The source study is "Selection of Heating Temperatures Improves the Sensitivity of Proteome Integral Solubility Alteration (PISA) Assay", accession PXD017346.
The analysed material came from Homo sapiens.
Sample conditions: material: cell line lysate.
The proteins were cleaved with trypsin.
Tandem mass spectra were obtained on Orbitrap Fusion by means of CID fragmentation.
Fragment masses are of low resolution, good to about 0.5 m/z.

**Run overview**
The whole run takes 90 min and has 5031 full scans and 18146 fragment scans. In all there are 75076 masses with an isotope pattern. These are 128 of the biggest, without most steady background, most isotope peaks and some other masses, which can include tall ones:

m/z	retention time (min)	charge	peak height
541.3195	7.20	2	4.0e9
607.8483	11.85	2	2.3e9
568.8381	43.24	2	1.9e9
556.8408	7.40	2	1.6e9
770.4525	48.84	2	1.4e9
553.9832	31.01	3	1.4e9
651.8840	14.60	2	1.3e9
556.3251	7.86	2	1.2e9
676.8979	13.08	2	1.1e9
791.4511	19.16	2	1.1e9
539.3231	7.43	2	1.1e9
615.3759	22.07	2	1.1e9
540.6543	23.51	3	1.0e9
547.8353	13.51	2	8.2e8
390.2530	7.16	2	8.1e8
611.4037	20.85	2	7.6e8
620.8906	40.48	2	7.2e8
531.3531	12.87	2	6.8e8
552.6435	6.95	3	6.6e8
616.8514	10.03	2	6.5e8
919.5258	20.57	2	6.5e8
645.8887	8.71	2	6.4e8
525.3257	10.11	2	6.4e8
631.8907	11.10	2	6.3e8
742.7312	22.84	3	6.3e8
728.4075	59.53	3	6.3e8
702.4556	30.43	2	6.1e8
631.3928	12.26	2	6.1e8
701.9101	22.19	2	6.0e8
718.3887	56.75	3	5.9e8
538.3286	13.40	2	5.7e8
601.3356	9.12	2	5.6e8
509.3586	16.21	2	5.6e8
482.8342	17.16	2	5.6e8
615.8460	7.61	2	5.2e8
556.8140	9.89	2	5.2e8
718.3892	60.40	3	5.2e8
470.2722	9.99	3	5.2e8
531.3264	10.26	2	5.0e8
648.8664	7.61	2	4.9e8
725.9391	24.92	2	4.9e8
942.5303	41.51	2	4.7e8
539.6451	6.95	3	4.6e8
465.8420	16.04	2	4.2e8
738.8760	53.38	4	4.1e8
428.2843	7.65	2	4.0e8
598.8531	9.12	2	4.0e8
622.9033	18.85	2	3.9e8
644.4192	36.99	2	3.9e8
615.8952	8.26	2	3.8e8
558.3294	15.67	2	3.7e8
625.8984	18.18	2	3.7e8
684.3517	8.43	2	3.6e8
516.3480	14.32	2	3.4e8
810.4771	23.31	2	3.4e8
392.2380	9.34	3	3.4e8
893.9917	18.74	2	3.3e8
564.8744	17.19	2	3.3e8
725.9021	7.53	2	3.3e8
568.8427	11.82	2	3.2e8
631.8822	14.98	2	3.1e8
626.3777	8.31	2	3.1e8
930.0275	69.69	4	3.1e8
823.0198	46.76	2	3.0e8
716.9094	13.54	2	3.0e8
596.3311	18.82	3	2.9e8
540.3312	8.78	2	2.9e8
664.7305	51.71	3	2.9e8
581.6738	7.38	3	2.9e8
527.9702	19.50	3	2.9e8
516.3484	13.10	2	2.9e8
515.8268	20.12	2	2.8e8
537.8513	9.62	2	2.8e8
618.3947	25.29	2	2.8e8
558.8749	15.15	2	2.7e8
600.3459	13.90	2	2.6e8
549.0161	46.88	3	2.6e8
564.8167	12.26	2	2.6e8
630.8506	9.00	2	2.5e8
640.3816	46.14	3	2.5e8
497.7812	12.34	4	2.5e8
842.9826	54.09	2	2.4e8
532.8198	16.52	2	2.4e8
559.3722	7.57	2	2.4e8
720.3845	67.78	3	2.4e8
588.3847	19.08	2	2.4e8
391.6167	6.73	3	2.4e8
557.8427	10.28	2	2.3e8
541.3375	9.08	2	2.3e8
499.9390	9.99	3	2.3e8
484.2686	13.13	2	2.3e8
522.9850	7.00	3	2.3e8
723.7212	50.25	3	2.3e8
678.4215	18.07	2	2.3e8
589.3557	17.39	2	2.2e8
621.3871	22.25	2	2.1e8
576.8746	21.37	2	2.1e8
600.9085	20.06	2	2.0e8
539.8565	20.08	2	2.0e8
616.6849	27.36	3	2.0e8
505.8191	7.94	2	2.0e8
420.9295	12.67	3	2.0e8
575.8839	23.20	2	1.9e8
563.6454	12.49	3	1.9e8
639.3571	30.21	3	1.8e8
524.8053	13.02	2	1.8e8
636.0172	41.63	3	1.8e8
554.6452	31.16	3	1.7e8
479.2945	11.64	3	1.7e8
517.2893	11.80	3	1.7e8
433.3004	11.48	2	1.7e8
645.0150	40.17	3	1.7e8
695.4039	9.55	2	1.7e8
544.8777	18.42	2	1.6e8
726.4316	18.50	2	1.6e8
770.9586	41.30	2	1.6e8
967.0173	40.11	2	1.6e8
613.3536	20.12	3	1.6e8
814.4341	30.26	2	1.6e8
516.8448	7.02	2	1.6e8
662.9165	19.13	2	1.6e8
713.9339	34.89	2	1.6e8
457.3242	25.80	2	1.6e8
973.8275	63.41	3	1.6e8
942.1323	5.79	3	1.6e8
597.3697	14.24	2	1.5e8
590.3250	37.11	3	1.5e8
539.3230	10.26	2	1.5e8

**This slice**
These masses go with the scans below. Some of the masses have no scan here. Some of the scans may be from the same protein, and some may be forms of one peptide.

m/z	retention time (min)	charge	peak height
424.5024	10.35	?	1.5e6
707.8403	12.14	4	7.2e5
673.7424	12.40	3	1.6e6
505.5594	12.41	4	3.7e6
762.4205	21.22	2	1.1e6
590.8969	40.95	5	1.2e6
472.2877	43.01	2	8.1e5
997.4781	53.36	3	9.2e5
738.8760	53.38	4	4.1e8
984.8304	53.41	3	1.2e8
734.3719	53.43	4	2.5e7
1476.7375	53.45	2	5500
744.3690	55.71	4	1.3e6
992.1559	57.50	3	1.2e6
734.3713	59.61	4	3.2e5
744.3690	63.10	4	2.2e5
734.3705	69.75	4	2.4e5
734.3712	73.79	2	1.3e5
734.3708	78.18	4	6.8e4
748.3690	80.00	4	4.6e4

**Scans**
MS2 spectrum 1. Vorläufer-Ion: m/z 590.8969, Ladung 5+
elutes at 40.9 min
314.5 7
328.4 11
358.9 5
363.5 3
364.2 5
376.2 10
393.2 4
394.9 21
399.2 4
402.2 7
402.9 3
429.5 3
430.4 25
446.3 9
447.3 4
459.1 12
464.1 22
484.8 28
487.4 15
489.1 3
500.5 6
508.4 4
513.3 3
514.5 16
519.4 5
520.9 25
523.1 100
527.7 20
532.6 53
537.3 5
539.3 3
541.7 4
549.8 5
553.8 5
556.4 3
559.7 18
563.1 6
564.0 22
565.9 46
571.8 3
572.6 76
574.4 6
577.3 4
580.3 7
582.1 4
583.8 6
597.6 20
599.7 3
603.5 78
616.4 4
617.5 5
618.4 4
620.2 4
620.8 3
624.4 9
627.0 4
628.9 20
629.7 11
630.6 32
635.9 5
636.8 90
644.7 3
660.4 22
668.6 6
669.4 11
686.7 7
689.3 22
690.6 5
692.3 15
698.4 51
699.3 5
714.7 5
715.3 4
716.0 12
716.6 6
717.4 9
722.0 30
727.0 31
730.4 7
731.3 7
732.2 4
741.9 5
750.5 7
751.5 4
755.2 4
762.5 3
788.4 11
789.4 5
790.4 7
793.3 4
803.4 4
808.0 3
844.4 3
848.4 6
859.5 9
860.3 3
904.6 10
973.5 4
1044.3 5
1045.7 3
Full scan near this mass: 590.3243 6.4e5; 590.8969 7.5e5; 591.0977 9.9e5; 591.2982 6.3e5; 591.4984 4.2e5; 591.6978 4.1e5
Peak identities:
y1	376.2
b3	487.4
b9++	523.1
y8++	532.6
b10++	572.6
b4	574.4
b5	689.3
y5	716.6
b6	788.4
b6 M+1	789.4
b7	859.5
b7 M+1	860.3
y15++	904.6
b8	973.5
Interpretation: [+229.1629]-AEGSDVANAVLDGADC[+57.0215]IM[+15.9949]LSGET[-18.0106]AK[+229.1629] (more likely than not, 70%) or [+229.1629]-AEGSDVANAVLDGADC[+57.0215]IM[+15.9949]LSGE[-18.0106]TAK[+229.1629] (less likely, 15%) or [+229.1629]-AEGSDVANAVLDGADC[+57.0215]IM[+15.9949]LS[-18.0106]GETAK[+229.1629] (less likely, 5%)
Too few site-determining ions to place the modification firmly.
Protein: Pyruvate kinase PKM (PKM, P14618)

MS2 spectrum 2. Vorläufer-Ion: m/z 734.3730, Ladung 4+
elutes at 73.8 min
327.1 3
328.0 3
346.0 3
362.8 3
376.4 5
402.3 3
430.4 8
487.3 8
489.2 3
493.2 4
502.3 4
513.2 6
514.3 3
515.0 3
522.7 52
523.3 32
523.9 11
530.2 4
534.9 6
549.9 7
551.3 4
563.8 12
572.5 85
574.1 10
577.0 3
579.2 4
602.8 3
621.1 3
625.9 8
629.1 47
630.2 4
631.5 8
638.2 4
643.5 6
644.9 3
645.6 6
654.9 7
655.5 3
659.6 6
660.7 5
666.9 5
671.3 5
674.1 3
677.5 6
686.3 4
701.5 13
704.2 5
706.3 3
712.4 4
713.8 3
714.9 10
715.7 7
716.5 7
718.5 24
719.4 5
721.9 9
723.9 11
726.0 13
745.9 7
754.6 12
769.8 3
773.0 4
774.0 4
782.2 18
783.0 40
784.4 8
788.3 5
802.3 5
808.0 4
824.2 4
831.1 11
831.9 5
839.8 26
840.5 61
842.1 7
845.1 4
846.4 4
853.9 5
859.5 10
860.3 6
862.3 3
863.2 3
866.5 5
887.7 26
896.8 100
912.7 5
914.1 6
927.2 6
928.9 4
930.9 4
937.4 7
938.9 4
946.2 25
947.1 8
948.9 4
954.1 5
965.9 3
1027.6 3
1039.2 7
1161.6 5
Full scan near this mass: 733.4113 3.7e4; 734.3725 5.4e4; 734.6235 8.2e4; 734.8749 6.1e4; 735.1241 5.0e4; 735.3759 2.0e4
Peak identities:
y1	376.4
b3	487.3
b10++	572.5
b11++	629.1
y4	659.6
b13++	714.9
y11++	718.5
y13++	782.2
y14-H2O++	831.1
y14++	839.8
b7	859.5
b7 M+1	860.3
y15-H2O++ or b16++	887.7
y15++	896.8
y16++	946.2
Interpretation: [+229.1629]-AEGSDVANAVLDGADC[+57.0215]IMLSGET[-18.0106]AK[+229.1629] (more likely than not, 75%) or [+229.1629]-AEGSDVANAVLDGADC[+57.0215]IMLS[-18.0106]GETAK[+229.1629] (less likely, 5%)
Too few site-determining ions to place the modification firmly.
Protein: Pyruvate kinase PKM (PKM, P14618), if the peptide is right

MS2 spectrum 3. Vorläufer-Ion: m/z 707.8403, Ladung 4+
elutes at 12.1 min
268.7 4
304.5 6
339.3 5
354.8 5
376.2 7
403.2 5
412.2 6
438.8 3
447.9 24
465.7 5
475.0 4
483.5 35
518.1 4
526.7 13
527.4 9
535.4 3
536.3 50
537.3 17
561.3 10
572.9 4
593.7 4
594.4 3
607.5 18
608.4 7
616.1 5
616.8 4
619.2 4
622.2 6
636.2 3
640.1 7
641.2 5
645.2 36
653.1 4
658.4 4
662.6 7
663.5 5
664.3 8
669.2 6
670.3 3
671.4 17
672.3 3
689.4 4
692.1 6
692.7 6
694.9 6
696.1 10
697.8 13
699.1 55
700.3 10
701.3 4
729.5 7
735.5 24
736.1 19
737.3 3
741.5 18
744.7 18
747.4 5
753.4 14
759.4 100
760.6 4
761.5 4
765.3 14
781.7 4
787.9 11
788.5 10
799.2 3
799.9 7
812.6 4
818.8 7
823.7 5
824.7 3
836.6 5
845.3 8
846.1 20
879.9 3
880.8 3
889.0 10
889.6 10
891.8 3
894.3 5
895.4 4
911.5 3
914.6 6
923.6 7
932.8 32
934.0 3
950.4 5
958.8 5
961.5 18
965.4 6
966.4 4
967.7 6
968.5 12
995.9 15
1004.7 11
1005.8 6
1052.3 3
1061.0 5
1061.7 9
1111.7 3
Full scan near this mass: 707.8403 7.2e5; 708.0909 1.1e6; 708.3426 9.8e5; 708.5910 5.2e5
Peak identities:
y1	376.2
b8++	483.5
y2	536.3
y2 M+1	537.3
y3	607.5
y3 M+1	608.4
y10++	645.2
b12++	671.4
b13-H2O++	697.8
y12-H2O++	735.5
y12++	744.7
y13++	787.9
y14++	845.3
y15++	889.0
y16++	932.8
b8	965.4
b8 M+1	966.4
b19++	1004.7
Interpretation: [+229.1629]-GGSYTQAASSDSAQGSDVSLTAC[+57.0215]K[+229.1629] + a sodium ion in place of a proton (+21.982 Da) (site open) (highly likely, 90%)
Protein: HLA class I histocompatibility antigen, A alpha chain (HLA-A, P04439)

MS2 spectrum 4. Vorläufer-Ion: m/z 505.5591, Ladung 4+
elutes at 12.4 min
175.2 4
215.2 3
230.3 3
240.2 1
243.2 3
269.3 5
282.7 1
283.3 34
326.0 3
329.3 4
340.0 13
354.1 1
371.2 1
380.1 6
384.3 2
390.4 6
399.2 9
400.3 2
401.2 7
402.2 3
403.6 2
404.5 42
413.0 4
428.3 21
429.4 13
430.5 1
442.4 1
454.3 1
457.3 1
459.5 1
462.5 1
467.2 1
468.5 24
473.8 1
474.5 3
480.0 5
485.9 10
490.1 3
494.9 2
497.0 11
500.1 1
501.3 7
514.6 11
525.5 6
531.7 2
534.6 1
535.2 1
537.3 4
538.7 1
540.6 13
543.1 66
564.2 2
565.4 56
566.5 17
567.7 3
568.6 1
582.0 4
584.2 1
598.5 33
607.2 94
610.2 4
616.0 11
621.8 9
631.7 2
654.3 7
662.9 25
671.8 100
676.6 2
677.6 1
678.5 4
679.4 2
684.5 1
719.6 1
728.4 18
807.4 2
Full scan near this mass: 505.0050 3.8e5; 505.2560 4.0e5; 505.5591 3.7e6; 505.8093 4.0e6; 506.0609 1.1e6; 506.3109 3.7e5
Peak identities:
y1	175.2
b3++	283.3
b1	329.3
b4++	340.0
y3-NH3	384.3
y3	401.2
y3 M+1	402.2
b5++	404.5
b2	428.3
b6++	468.5
y11+++ or y6++	485.9
b7++	497.0
y7++	514.6
a3	537.3
b11+++	540.6
y8++	543.1
b3	565.4
b3 M+1	566.5
b9++	582.0
y9++	607.2
b13+++	616.0
y10-NH3++ or y10-H2O++	662.9
y10++	671.8
b4	678.5
b4 M+1	679.4
y11++	728.4
b5	807.4
Interpretation: [+229.1629]-VVHIEQGGLVK[+229.1629]PER (almost certain, 99%)
Protein: Heat shock factor protein 1 (HSF1, Q00613)

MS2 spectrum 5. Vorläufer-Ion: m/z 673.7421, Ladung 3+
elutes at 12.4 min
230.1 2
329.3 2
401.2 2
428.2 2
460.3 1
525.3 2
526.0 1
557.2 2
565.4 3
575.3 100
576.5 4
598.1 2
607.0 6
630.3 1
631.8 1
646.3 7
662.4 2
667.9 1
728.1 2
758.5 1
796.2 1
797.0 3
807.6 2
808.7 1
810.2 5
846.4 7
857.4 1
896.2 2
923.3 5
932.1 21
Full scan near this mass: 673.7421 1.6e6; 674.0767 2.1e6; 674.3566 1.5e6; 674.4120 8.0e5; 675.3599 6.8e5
Same neutral mass as scan 4, in a different charge state and at about the same time. Recurring here: scan 4's b1, b2, b3, b5 and y9++.
Peak identities:
b1	329.3
b2	428.2
b3	565.4
y9++	607.0
b5	807.6
b5 M+1	808.7
b11++	810.2
b13++	923.3
Interpretation: [+229.1629]-VVHIEQGGLVK[+229.1629]PER (almost certain, 99%)
Protein: Heat shock factor protein 1 (HSF1, Q00613)

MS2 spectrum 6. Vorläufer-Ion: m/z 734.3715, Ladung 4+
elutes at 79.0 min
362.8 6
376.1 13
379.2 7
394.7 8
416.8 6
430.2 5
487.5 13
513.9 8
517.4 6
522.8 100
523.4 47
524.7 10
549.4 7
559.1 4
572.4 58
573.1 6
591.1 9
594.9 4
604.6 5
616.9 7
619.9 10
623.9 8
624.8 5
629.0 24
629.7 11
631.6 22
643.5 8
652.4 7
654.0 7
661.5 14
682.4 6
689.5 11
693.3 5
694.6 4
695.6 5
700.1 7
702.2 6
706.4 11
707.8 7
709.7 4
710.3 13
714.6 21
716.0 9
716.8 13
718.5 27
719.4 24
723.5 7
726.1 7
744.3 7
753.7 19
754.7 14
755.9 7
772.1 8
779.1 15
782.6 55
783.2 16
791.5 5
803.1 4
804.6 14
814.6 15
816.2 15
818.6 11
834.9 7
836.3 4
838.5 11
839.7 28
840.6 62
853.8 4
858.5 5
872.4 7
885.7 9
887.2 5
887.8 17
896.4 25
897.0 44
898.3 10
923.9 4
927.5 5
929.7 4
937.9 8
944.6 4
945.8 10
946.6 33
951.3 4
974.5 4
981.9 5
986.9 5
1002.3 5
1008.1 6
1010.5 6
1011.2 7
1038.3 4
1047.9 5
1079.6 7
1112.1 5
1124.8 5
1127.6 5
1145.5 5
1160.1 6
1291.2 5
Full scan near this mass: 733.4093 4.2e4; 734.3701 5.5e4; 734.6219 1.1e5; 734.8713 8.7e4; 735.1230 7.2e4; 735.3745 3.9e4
Peak identities:
y1	376.1
b9++	522.8
b10++	572.4
b11++	629.0
b5	689.5
y11++	718.5
y12++	753.7
y13++	782.6
y14++	839.7
y15++	896.4
y16++	945.8
Interpretation: [+229.1629]-AEGSDVANAVLDGADC[+57.0215]IMLSGET[-18.0106]AK[+229.1629] (about even, 55%) or [+229.1629]-AEGSDVANAVLDGADC[+57.0215]IMLSGE[-18.0106]TAK[+229.1629] (less likely, 20%) or [+229.1629]-AEGSDVANAVLDGADC[+57.0215]IMLS[-18.0106]GETAK[+229.1629] (less likely, 10%)
Too few site-determining ions to place the modification firmly.
Protein: Pyruvate kinase PKM (PKM, P14618)

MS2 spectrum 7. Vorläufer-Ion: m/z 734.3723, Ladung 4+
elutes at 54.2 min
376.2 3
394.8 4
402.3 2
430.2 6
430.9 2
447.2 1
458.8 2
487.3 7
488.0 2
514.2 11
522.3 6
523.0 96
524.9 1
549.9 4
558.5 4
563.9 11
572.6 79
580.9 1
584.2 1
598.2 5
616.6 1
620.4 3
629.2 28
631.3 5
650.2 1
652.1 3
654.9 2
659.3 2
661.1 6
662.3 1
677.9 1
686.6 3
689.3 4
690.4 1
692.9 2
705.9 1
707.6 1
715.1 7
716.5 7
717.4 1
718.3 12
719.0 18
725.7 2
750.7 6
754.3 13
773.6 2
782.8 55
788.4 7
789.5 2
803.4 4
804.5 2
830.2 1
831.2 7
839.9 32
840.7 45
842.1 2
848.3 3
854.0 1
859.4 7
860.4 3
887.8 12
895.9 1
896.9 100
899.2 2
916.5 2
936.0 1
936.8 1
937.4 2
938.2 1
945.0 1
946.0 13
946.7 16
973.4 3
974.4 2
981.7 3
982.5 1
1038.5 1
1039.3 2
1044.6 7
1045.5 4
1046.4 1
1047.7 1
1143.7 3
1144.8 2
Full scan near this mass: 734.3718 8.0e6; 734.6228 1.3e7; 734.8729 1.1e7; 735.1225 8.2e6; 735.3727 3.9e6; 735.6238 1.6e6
Peak identities:
y1	376.2
b3	487.3
b9++	523.0
b10++	572.6
b11++	629.2
b5	689.3
b5 M+1	690.4
y5	716.5
y5 M+1	717.4
y11++	718.3
y12++	754.3
y13++	782.8
b6	788.4
b6 M+1	789.5
y6	803.4
y6 M+1	804.5
y14++	839.9
b7	859.4
b7 M+1	860.4
y15++	896.9
y16++	946.0
y17++	981.7
b9	1044.6
b9 M+1	1045.5
Interpretation: [+229.1629]-AEGSDVANAVLDGADC[+57.0215]IMLSGET[-18.0106]AK[+229.1629] (about even, 60%) or [+229.1629]-AEGSDVANAVLDGADC[+57.0215]IMLSGE[-18.0106]TAK[+229.1629] (less likely, 20%) or [+229.1629]-AEGSDVANAVLDGADC[+57.0215]IMLS[-18.0106]GETAK[+229.1629] (less likely, 10%)
Too few site-determining ions to place the modification firmly.
Protein: Pyruvate kinase PKM (PKM, P14618)

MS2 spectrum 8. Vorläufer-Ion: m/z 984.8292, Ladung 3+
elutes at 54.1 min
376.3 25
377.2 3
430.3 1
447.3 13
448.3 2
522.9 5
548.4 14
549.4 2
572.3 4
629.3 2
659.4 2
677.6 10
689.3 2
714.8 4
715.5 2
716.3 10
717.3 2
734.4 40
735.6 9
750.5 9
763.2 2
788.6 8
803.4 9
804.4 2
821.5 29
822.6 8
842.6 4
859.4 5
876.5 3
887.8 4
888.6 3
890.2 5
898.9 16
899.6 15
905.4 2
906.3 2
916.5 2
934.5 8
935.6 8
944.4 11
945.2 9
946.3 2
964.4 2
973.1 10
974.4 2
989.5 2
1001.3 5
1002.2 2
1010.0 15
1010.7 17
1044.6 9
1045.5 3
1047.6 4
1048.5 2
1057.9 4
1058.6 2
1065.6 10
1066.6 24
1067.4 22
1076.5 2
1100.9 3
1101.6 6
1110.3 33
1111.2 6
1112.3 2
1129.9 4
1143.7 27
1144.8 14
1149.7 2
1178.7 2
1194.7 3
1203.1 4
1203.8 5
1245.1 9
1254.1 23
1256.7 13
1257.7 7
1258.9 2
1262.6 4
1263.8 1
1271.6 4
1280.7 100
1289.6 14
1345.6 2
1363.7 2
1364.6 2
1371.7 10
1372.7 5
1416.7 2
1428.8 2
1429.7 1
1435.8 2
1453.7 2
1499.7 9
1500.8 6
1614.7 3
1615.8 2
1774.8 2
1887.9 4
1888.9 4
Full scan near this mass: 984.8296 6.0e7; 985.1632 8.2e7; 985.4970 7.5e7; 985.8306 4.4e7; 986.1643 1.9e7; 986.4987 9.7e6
Peak identities:
y1	376.3
y1 M+1	377.2
y2	447.3
y2 M+1	448.3
y3	548.4
y3 M+1	549.4
y4-H2O	659.4
b12-H2O++ or y4	677.6
b13++	714.8
y5-H2O	716.3
y5-H2O M+1	717.3
y5	734.4
y5 M+1	735.6
b14++	750.5
y6-H2O	803.4
y6	821.5
y6 M+1	822.6
b7	859.4
b16++	887.8
y7-H2O	916.5
y7	934.5
b17++	944.4
b18++	1010.0
b9	1044.6
b9 M+1	1045.5
y8	1065.6
b19++	1066.6
b20++	1110.3
b10	1143.7
b10 M+1	1144.8
y9	1178.7
b22++	1203.1
b23++	1254.1
b11	1256.7
b11 M+1	1257.7
b12	1371.7
b12 M+1	1372.7
b13	1428.8
b13 M+1	1429.7
y11	1453.7
b14	1499.7
b14 M+1	1500.8
b15	1614.7
b15 M+1	1615.8
b16	1774.8
b17	1887.9
b17 M+1	1888.9
Interpretation: [+229.1629]-AEGSDVANAVLDGADC[+57.0215]IMLSGETAK[+229.1629] (almost certain, 99%)
Protein: Pyruvate kinase PKM (PKM, P14618)

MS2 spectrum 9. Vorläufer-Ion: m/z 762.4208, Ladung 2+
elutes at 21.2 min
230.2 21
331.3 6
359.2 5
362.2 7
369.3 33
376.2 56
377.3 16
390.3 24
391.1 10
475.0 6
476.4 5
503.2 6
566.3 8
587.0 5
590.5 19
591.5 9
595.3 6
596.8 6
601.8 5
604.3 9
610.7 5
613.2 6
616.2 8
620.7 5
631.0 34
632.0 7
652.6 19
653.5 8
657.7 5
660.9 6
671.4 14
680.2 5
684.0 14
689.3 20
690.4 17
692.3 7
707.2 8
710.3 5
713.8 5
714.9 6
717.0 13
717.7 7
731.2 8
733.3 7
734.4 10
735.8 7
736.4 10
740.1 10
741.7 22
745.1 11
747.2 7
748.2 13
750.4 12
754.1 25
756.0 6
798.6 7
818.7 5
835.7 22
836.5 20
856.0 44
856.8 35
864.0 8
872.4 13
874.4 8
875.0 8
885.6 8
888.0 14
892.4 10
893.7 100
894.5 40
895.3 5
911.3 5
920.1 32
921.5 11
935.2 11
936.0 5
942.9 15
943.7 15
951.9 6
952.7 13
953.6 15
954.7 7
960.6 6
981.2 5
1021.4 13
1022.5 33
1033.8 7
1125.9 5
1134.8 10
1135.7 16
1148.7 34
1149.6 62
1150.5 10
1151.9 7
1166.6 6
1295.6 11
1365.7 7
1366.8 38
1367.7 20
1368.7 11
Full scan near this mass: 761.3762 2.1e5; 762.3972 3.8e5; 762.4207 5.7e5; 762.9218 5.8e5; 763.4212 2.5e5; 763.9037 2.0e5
Peak identities:
a1	362.2
y1	376.2
y1 M+1	377.3
b1	390.3
b3	590.5
b3 M+1	591.5
y3	604.3
b4-H2O	671.4
b4	689.3
y5	835.7
b7	1033.8
y8	1134.8
b8	1148.7
Interpretation: [+229.1629]-C[+57.0215]LSVAC[+57.0215]LDK[+229.1629] (almost certain, 99%)
Protein: Heat shock factor protein 1 (HSF1, Q00613)

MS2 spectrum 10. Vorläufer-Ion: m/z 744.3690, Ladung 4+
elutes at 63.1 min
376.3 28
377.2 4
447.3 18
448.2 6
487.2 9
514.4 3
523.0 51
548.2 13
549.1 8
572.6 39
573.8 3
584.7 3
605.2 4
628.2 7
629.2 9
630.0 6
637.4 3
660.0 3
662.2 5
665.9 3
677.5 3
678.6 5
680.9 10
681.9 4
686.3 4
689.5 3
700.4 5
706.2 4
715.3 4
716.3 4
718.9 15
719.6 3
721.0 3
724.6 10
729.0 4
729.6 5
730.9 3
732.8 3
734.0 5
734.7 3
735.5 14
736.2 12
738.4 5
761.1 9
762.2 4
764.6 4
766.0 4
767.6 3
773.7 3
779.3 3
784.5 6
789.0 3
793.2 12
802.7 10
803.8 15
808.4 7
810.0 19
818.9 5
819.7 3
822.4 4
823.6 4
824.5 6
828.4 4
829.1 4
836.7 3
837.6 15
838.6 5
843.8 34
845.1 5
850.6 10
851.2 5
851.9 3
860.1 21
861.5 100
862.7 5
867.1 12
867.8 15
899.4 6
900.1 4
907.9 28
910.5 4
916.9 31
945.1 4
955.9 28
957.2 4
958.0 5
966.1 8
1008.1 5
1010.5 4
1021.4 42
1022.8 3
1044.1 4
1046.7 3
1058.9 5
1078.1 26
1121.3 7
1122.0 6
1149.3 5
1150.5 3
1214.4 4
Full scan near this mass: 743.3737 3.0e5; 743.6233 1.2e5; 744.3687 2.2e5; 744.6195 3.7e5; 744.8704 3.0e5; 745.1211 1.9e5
Peak identities: -
Interpretation: no reliable match

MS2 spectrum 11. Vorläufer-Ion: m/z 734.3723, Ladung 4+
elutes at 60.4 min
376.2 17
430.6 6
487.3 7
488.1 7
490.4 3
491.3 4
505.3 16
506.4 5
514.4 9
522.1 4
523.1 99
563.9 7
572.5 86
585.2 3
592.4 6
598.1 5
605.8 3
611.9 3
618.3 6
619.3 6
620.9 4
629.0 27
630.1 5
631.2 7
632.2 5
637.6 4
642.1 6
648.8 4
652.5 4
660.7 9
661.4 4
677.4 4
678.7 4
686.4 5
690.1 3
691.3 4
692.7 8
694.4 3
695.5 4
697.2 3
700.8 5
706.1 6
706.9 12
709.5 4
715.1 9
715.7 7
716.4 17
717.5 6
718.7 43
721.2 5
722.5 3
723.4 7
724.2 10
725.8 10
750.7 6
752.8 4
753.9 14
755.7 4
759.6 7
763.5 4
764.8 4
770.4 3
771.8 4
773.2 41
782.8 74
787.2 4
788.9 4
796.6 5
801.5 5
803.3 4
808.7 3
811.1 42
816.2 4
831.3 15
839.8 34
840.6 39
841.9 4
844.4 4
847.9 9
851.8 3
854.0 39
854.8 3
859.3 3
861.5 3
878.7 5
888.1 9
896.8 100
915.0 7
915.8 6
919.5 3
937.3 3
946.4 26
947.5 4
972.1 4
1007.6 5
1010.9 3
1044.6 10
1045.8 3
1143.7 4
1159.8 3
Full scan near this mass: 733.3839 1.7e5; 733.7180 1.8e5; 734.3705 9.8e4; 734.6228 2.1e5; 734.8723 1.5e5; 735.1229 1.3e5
Peak identities:
y1	376.2
b3	487.3
b10++	572.5
b11++	629.0
y10++	660.7
b13++	715.1
y5	716.4
y5 M+1	717.5
y11++	718.7
y12++	753.9
y13++	782.8
y6	803.3
y14++	839.8
b7	859.3
b16++	888.1
y15++	896.8
y16++	946.4
b9	1044.6
Interpretation: [+229.1629]-AEGSDVANAVLDGADC[+57.0215]IMLSGET[-18.0106]AK[+229.1629] (about even, 45%) or [+229.1629]-AEGSDVANAVLDGADC[+57.0215]IMLS[-18.0106]GETAK[+229.1629] (less likely, 20%) or [+229.1629]-AEGSDVANAVLDGADC[+57.0215]IMLSGE[-18.0106]TAK[+229.1629] (less likely, 15%)
Too few site-determining ions to place the modification firmly.
Protein: Pyruvate kinase PKM (PKM, P14618), if the peptide is right

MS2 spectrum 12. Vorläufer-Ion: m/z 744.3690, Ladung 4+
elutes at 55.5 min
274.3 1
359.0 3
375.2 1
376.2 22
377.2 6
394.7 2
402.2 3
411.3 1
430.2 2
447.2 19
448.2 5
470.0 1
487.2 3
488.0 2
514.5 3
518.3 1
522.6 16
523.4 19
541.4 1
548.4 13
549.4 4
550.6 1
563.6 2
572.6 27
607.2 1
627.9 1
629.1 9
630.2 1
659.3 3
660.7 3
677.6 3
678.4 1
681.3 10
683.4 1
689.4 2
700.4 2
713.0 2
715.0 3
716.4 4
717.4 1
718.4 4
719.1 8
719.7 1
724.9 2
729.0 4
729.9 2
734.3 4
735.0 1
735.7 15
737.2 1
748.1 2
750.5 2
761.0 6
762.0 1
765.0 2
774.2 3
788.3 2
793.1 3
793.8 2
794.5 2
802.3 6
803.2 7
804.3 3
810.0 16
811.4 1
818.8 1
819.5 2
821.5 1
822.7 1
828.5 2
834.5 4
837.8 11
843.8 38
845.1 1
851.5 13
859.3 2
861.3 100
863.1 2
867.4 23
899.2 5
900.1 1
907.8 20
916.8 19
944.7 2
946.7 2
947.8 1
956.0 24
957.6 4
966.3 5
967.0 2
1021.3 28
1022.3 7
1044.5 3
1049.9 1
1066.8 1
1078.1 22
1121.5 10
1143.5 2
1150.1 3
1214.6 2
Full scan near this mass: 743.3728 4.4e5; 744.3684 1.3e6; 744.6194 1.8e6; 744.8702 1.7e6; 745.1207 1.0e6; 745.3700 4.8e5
Peak identities: -
Interpretation: not identified

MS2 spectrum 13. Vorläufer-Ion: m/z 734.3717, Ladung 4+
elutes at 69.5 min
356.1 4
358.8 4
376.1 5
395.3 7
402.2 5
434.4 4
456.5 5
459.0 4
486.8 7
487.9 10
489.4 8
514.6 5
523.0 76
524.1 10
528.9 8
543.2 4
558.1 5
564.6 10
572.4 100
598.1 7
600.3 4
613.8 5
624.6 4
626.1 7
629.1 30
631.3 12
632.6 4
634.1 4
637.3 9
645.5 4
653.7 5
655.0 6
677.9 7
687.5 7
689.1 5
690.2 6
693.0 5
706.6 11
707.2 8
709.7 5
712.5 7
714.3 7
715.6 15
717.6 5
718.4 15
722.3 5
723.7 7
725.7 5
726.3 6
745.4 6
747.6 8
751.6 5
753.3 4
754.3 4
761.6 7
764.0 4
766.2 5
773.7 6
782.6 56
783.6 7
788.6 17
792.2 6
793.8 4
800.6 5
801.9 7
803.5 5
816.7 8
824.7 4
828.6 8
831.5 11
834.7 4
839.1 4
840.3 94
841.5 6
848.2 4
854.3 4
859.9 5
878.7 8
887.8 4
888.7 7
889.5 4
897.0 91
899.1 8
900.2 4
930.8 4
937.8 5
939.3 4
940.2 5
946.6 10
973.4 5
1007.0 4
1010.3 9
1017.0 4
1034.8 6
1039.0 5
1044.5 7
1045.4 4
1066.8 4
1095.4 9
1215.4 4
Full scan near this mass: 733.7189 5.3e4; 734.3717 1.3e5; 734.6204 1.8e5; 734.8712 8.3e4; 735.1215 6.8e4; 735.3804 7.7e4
Compared with scan 8, the neutral mass is about 18.01 Da lighter. Shared peaks include scan 8's b9 and b18++. Moved by the same mass: that scan's y6 to 803.5.
Peak identities:
b9++	523.0
b10++	572.4
b11++	629.1
y11++	718.4
y13++	782.6
b6	788.6
y6	803.5
y14++	840.3
b8	973.4
b18++	1010.3
b9	1044.5
b9 M+1	1045.4
Interpretation: [+229.1629]-AEGSDVANAVLDGADC[+57.0215]IMLSGET[-18.0106]AK[+229.1629] (about even, 50%) or [+229.1629]-AEGSDVANAVLDGADC[+57.0215]IMLS[-18.0106]GETAK[+229.1629] (less likely, 20%) or [+229.1629]-AEGSDVANAVLDGADC[+57.0215]IMLSGE[-18.0106]TAK[+229.1629] (less likely, 20%)
Too few site-determining ions to place the modification firmly.
Protein: Pyruvate kinase PKM (PKM, P14618)

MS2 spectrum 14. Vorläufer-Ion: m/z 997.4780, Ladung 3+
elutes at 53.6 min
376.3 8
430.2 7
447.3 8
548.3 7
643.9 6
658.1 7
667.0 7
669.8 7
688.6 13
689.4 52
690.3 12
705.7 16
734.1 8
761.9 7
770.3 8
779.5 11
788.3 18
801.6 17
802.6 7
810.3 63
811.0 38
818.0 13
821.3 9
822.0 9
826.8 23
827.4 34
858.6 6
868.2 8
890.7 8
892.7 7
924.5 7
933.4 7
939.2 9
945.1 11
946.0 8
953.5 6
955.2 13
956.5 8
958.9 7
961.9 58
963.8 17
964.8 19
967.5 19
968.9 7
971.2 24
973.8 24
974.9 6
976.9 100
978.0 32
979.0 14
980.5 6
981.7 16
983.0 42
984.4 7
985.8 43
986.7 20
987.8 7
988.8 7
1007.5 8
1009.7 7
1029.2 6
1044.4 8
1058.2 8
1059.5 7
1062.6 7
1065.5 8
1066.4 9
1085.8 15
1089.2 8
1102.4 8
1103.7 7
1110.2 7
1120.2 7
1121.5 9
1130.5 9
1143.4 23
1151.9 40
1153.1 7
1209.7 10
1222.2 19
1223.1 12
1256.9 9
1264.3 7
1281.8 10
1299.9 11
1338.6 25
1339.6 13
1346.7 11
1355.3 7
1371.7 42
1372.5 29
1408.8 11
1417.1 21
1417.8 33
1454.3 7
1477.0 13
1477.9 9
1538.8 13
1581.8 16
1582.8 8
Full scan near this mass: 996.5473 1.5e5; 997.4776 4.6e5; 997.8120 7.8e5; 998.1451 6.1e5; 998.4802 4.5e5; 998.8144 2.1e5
Compared with scan 8, this peptide measures about 37.95 Da heavier. Shared peaks include that scan's b9, b12, y1, y2, y3, y5, y6 and y8. Shifted by that mass, divided by the ion's charge: that scan's b17++ to 963.8, b19++ to 1085.8, b22++ to 1222.2.
Peak identities:
y1	376.3
y2	447.3
y3	548.3
y10++	669.8
b5	689.4
b5 M+1	690.3
y5	734.1
b6-H2O	770.3
b6	788.3
y13++	810.3
b15-H2O++	818.0
y6	821.3
b15++	826.8
y15++	924.5
b17++	963.8
y16++	973.8
y17++	1009.7
b9	1044.4
y8	1065.5
y18++	1066.4
b19++	1085.8
y20++	1151.9
b22++	1222.2
y10	1338.6
y10 M+1	1339.6
b12	1371.7
b12 M+1	1372.5
Interpretation: [+229.1629]-AEGSDVANAVLDGADC[+57.0215]IMLSGETAK[+229.1629] with a calcium ion in place of two protons (+37.947 Da); the site is not settled (highly likely, 90%)
Protein: Pyruvate kinase PKM (PKM, P14618)

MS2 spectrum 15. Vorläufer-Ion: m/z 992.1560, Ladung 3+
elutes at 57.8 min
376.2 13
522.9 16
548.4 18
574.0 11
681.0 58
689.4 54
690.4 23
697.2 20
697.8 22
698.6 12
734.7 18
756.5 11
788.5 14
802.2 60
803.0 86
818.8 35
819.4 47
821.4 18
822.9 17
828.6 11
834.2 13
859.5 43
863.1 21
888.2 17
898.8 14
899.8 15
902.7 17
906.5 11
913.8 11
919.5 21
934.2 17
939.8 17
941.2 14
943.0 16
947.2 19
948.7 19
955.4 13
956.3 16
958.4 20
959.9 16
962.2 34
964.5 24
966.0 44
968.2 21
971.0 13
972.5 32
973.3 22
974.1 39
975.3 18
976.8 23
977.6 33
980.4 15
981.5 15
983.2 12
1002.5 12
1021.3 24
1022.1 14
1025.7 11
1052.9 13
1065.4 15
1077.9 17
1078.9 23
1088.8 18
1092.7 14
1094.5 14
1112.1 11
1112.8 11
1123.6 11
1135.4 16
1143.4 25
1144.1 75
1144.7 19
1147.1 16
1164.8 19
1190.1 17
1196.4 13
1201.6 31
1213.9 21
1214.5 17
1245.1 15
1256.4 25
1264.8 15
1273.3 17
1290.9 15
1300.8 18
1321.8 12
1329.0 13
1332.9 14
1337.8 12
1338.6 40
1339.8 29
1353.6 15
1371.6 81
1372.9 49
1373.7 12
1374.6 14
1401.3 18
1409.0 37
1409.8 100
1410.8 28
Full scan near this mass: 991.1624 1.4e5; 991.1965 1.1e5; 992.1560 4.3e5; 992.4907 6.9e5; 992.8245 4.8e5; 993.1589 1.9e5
Against scan 8, this peptide measures about 21.98 Da heavier. Shared peaks include scan 8's b7, b12, y1, y3, y6 and y8. Shifted by that mass, divided by the ion's charge: that scan's b16++ to 898.8.
Peak identities:
y1	376.2
y3	548.4
b5	689.4
b5 M+1	690.4
b6	788.5
y13++	802.2
b15++	818.8
y6	821.4
b7	859.5
b16++	898.8
b17++ or b8-H2O	955.4
y16++	966.0
y8	1065.4
y20++	1144.1
y23++	1273.3
y24++	1337.8
y10	1338.6
y10 M+1	1339.8
b12	1371.6
Interpretation: [+229.1629]-AEGSDVANAVLDGADC[+57.0215]IMLSGETAK[+229.1629], carrying a sodium ion in place of a proton (+21.982 Da) at an undetermined site (highly likely, 90%)
Protein: Pyruvate kinase PKM (PKM, P14618)

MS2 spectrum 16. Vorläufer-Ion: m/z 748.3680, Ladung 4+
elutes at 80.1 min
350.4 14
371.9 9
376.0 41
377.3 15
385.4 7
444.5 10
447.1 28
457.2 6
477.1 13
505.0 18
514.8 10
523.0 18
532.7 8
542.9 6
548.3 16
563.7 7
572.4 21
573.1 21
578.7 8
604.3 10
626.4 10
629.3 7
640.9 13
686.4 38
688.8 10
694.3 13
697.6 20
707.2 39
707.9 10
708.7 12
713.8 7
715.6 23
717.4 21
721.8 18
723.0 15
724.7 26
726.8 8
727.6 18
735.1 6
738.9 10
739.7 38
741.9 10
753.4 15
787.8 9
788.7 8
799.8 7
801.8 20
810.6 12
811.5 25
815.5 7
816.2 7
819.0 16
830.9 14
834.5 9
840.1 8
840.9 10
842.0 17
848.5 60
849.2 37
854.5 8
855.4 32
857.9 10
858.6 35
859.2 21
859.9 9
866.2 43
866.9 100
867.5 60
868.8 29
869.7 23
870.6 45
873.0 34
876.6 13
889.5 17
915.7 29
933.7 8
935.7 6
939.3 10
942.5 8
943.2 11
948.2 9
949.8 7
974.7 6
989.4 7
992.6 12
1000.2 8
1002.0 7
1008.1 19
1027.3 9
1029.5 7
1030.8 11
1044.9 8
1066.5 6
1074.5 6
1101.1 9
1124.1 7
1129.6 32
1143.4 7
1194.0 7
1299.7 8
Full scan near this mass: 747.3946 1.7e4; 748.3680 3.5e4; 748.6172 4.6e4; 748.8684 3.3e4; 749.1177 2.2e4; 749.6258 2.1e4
Peak identities:
y1	376.0
y2	447.1
y3	548.3
b12++	686.4
y13++	810.6
b7	859.2
y14++	867.5
y18++	1066.5
b19++	1074.5
b10	1143.4
Interpretation: [+229.1629]-AEGSDVANAVLDGADC[+57.0215]IM[+15.9949]LSGETAK[+229.1629] with a sodium ion in place of a proton (+21.982 Da) (unlocalised) (about even, 40%)
Protein: Pyruvate kinase PKM (PKM, P14618), if the peptide is right

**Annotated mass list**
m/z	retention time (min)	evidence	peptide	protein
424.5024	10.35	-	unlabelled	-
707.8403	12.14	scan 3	[+229.1629]-GGSYTQAASSDSAQGSDVSLTAC[+57.0215]K[+229.1629] with a sodium ion in place of a proton (+21.982 Da) (unlocalised)	HLA-A
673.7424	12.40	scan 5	[+229.1629]-VVHIEQGGLVK[+229.1629]PER	HSF1
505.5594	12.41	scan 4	[+229.1629]-VVHIEQGGLVK[+229.1629]PER	HSF1
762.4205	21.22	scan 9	[+229.1629]-C[+57.0215]LSVAC[+57.0215]LDK[+229.1629]	HSF1
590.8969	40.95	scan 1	[+229.1629]-AEGSDVANAVLDGADC[+57.0215]IM[+15.9949]LSGET[-18.0106]AK[+229.1629] (site uncertain)	PKM
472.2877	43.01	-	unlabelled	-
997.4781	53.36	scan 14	[+229.1629]-AEGSDVANAVLDGADC[+57.0215]IMLSGETAK[+229.1629] plus a calcium ion in place of two protons (+37.947 Da), site not determined	PKM
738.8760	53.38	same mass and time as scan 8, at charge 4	[+229.1629]-AEGSDVANAVLDGADC[+57.0215]IMLSGETAK[+229.1629]	PKM
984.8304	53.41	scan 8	[+229.1629]-AEGSDVANAVLDGADC[+57.0215]IMLSGETAK[+229.1629]	PKM
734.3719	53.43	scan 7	[+229.1629]-AEGSDVANAVLDGADC[+57.0215]IMLSGET[-18.0106]AK[+229.1629] (site uncertain)	PKM
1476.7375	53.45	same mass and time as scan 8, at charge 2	[+229.1629]-AEGSDVANAVLDGADC[+57.0215]IMLSGETAK[+229.1629]	PKM
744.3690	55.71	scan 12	unlabelled	-
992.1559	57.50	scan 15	[+229.1629]-AEGSDVANAVLDGADC[+57.0215]IMLSGETAK[+229.1629], carrying a sodium ion in place of a proton (+21.982 Da) at an undetermined site	PKM
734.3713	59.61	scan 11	[+229.1629]-AEGSDVANAVLDGADC[+57.0215]IMLSGET[-18.0106]AK[+229.1629] (only a guess)	PKM, if the peptide is right
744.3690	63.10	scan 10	unlabelled	-
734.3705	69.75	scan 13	[+229.1629]-AEGSDVANAVLDGADC[+57.0215]IMLSGET[-18.0106]AK[+229.1629] (site uncertain)	PKM
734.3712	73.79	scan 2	[+229.1629]-AEGSDVANAVLDGADC[+57.0215]IMLSGET[-18.0106]AK[+229.1629] (uncertain)	PKM, if the peptide is right
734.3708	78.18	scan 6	[+229.1629]-AEGSDVANAVLDGADC[+57.0215]IMLSGET[-18.0106]AK[+229.1629] (site uncertain)	PKM
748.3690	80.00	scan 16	[+229.1629]-AEGSDVANAVLDGADC[+57.0215]IM[+15.9949]LSGETAK[+229.1629], carrying a sodium ion in place of a proton (+21.982 Da) at an undetermined site (only a guess)	PKM, if the peptide is right

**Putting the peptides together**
- Scans 4, 5 and 9: 2 peptides of Heat shock factor protein 1 (HSF1, Q00613). These scans cover residues 81-94 and 373-381 of its 529 residues.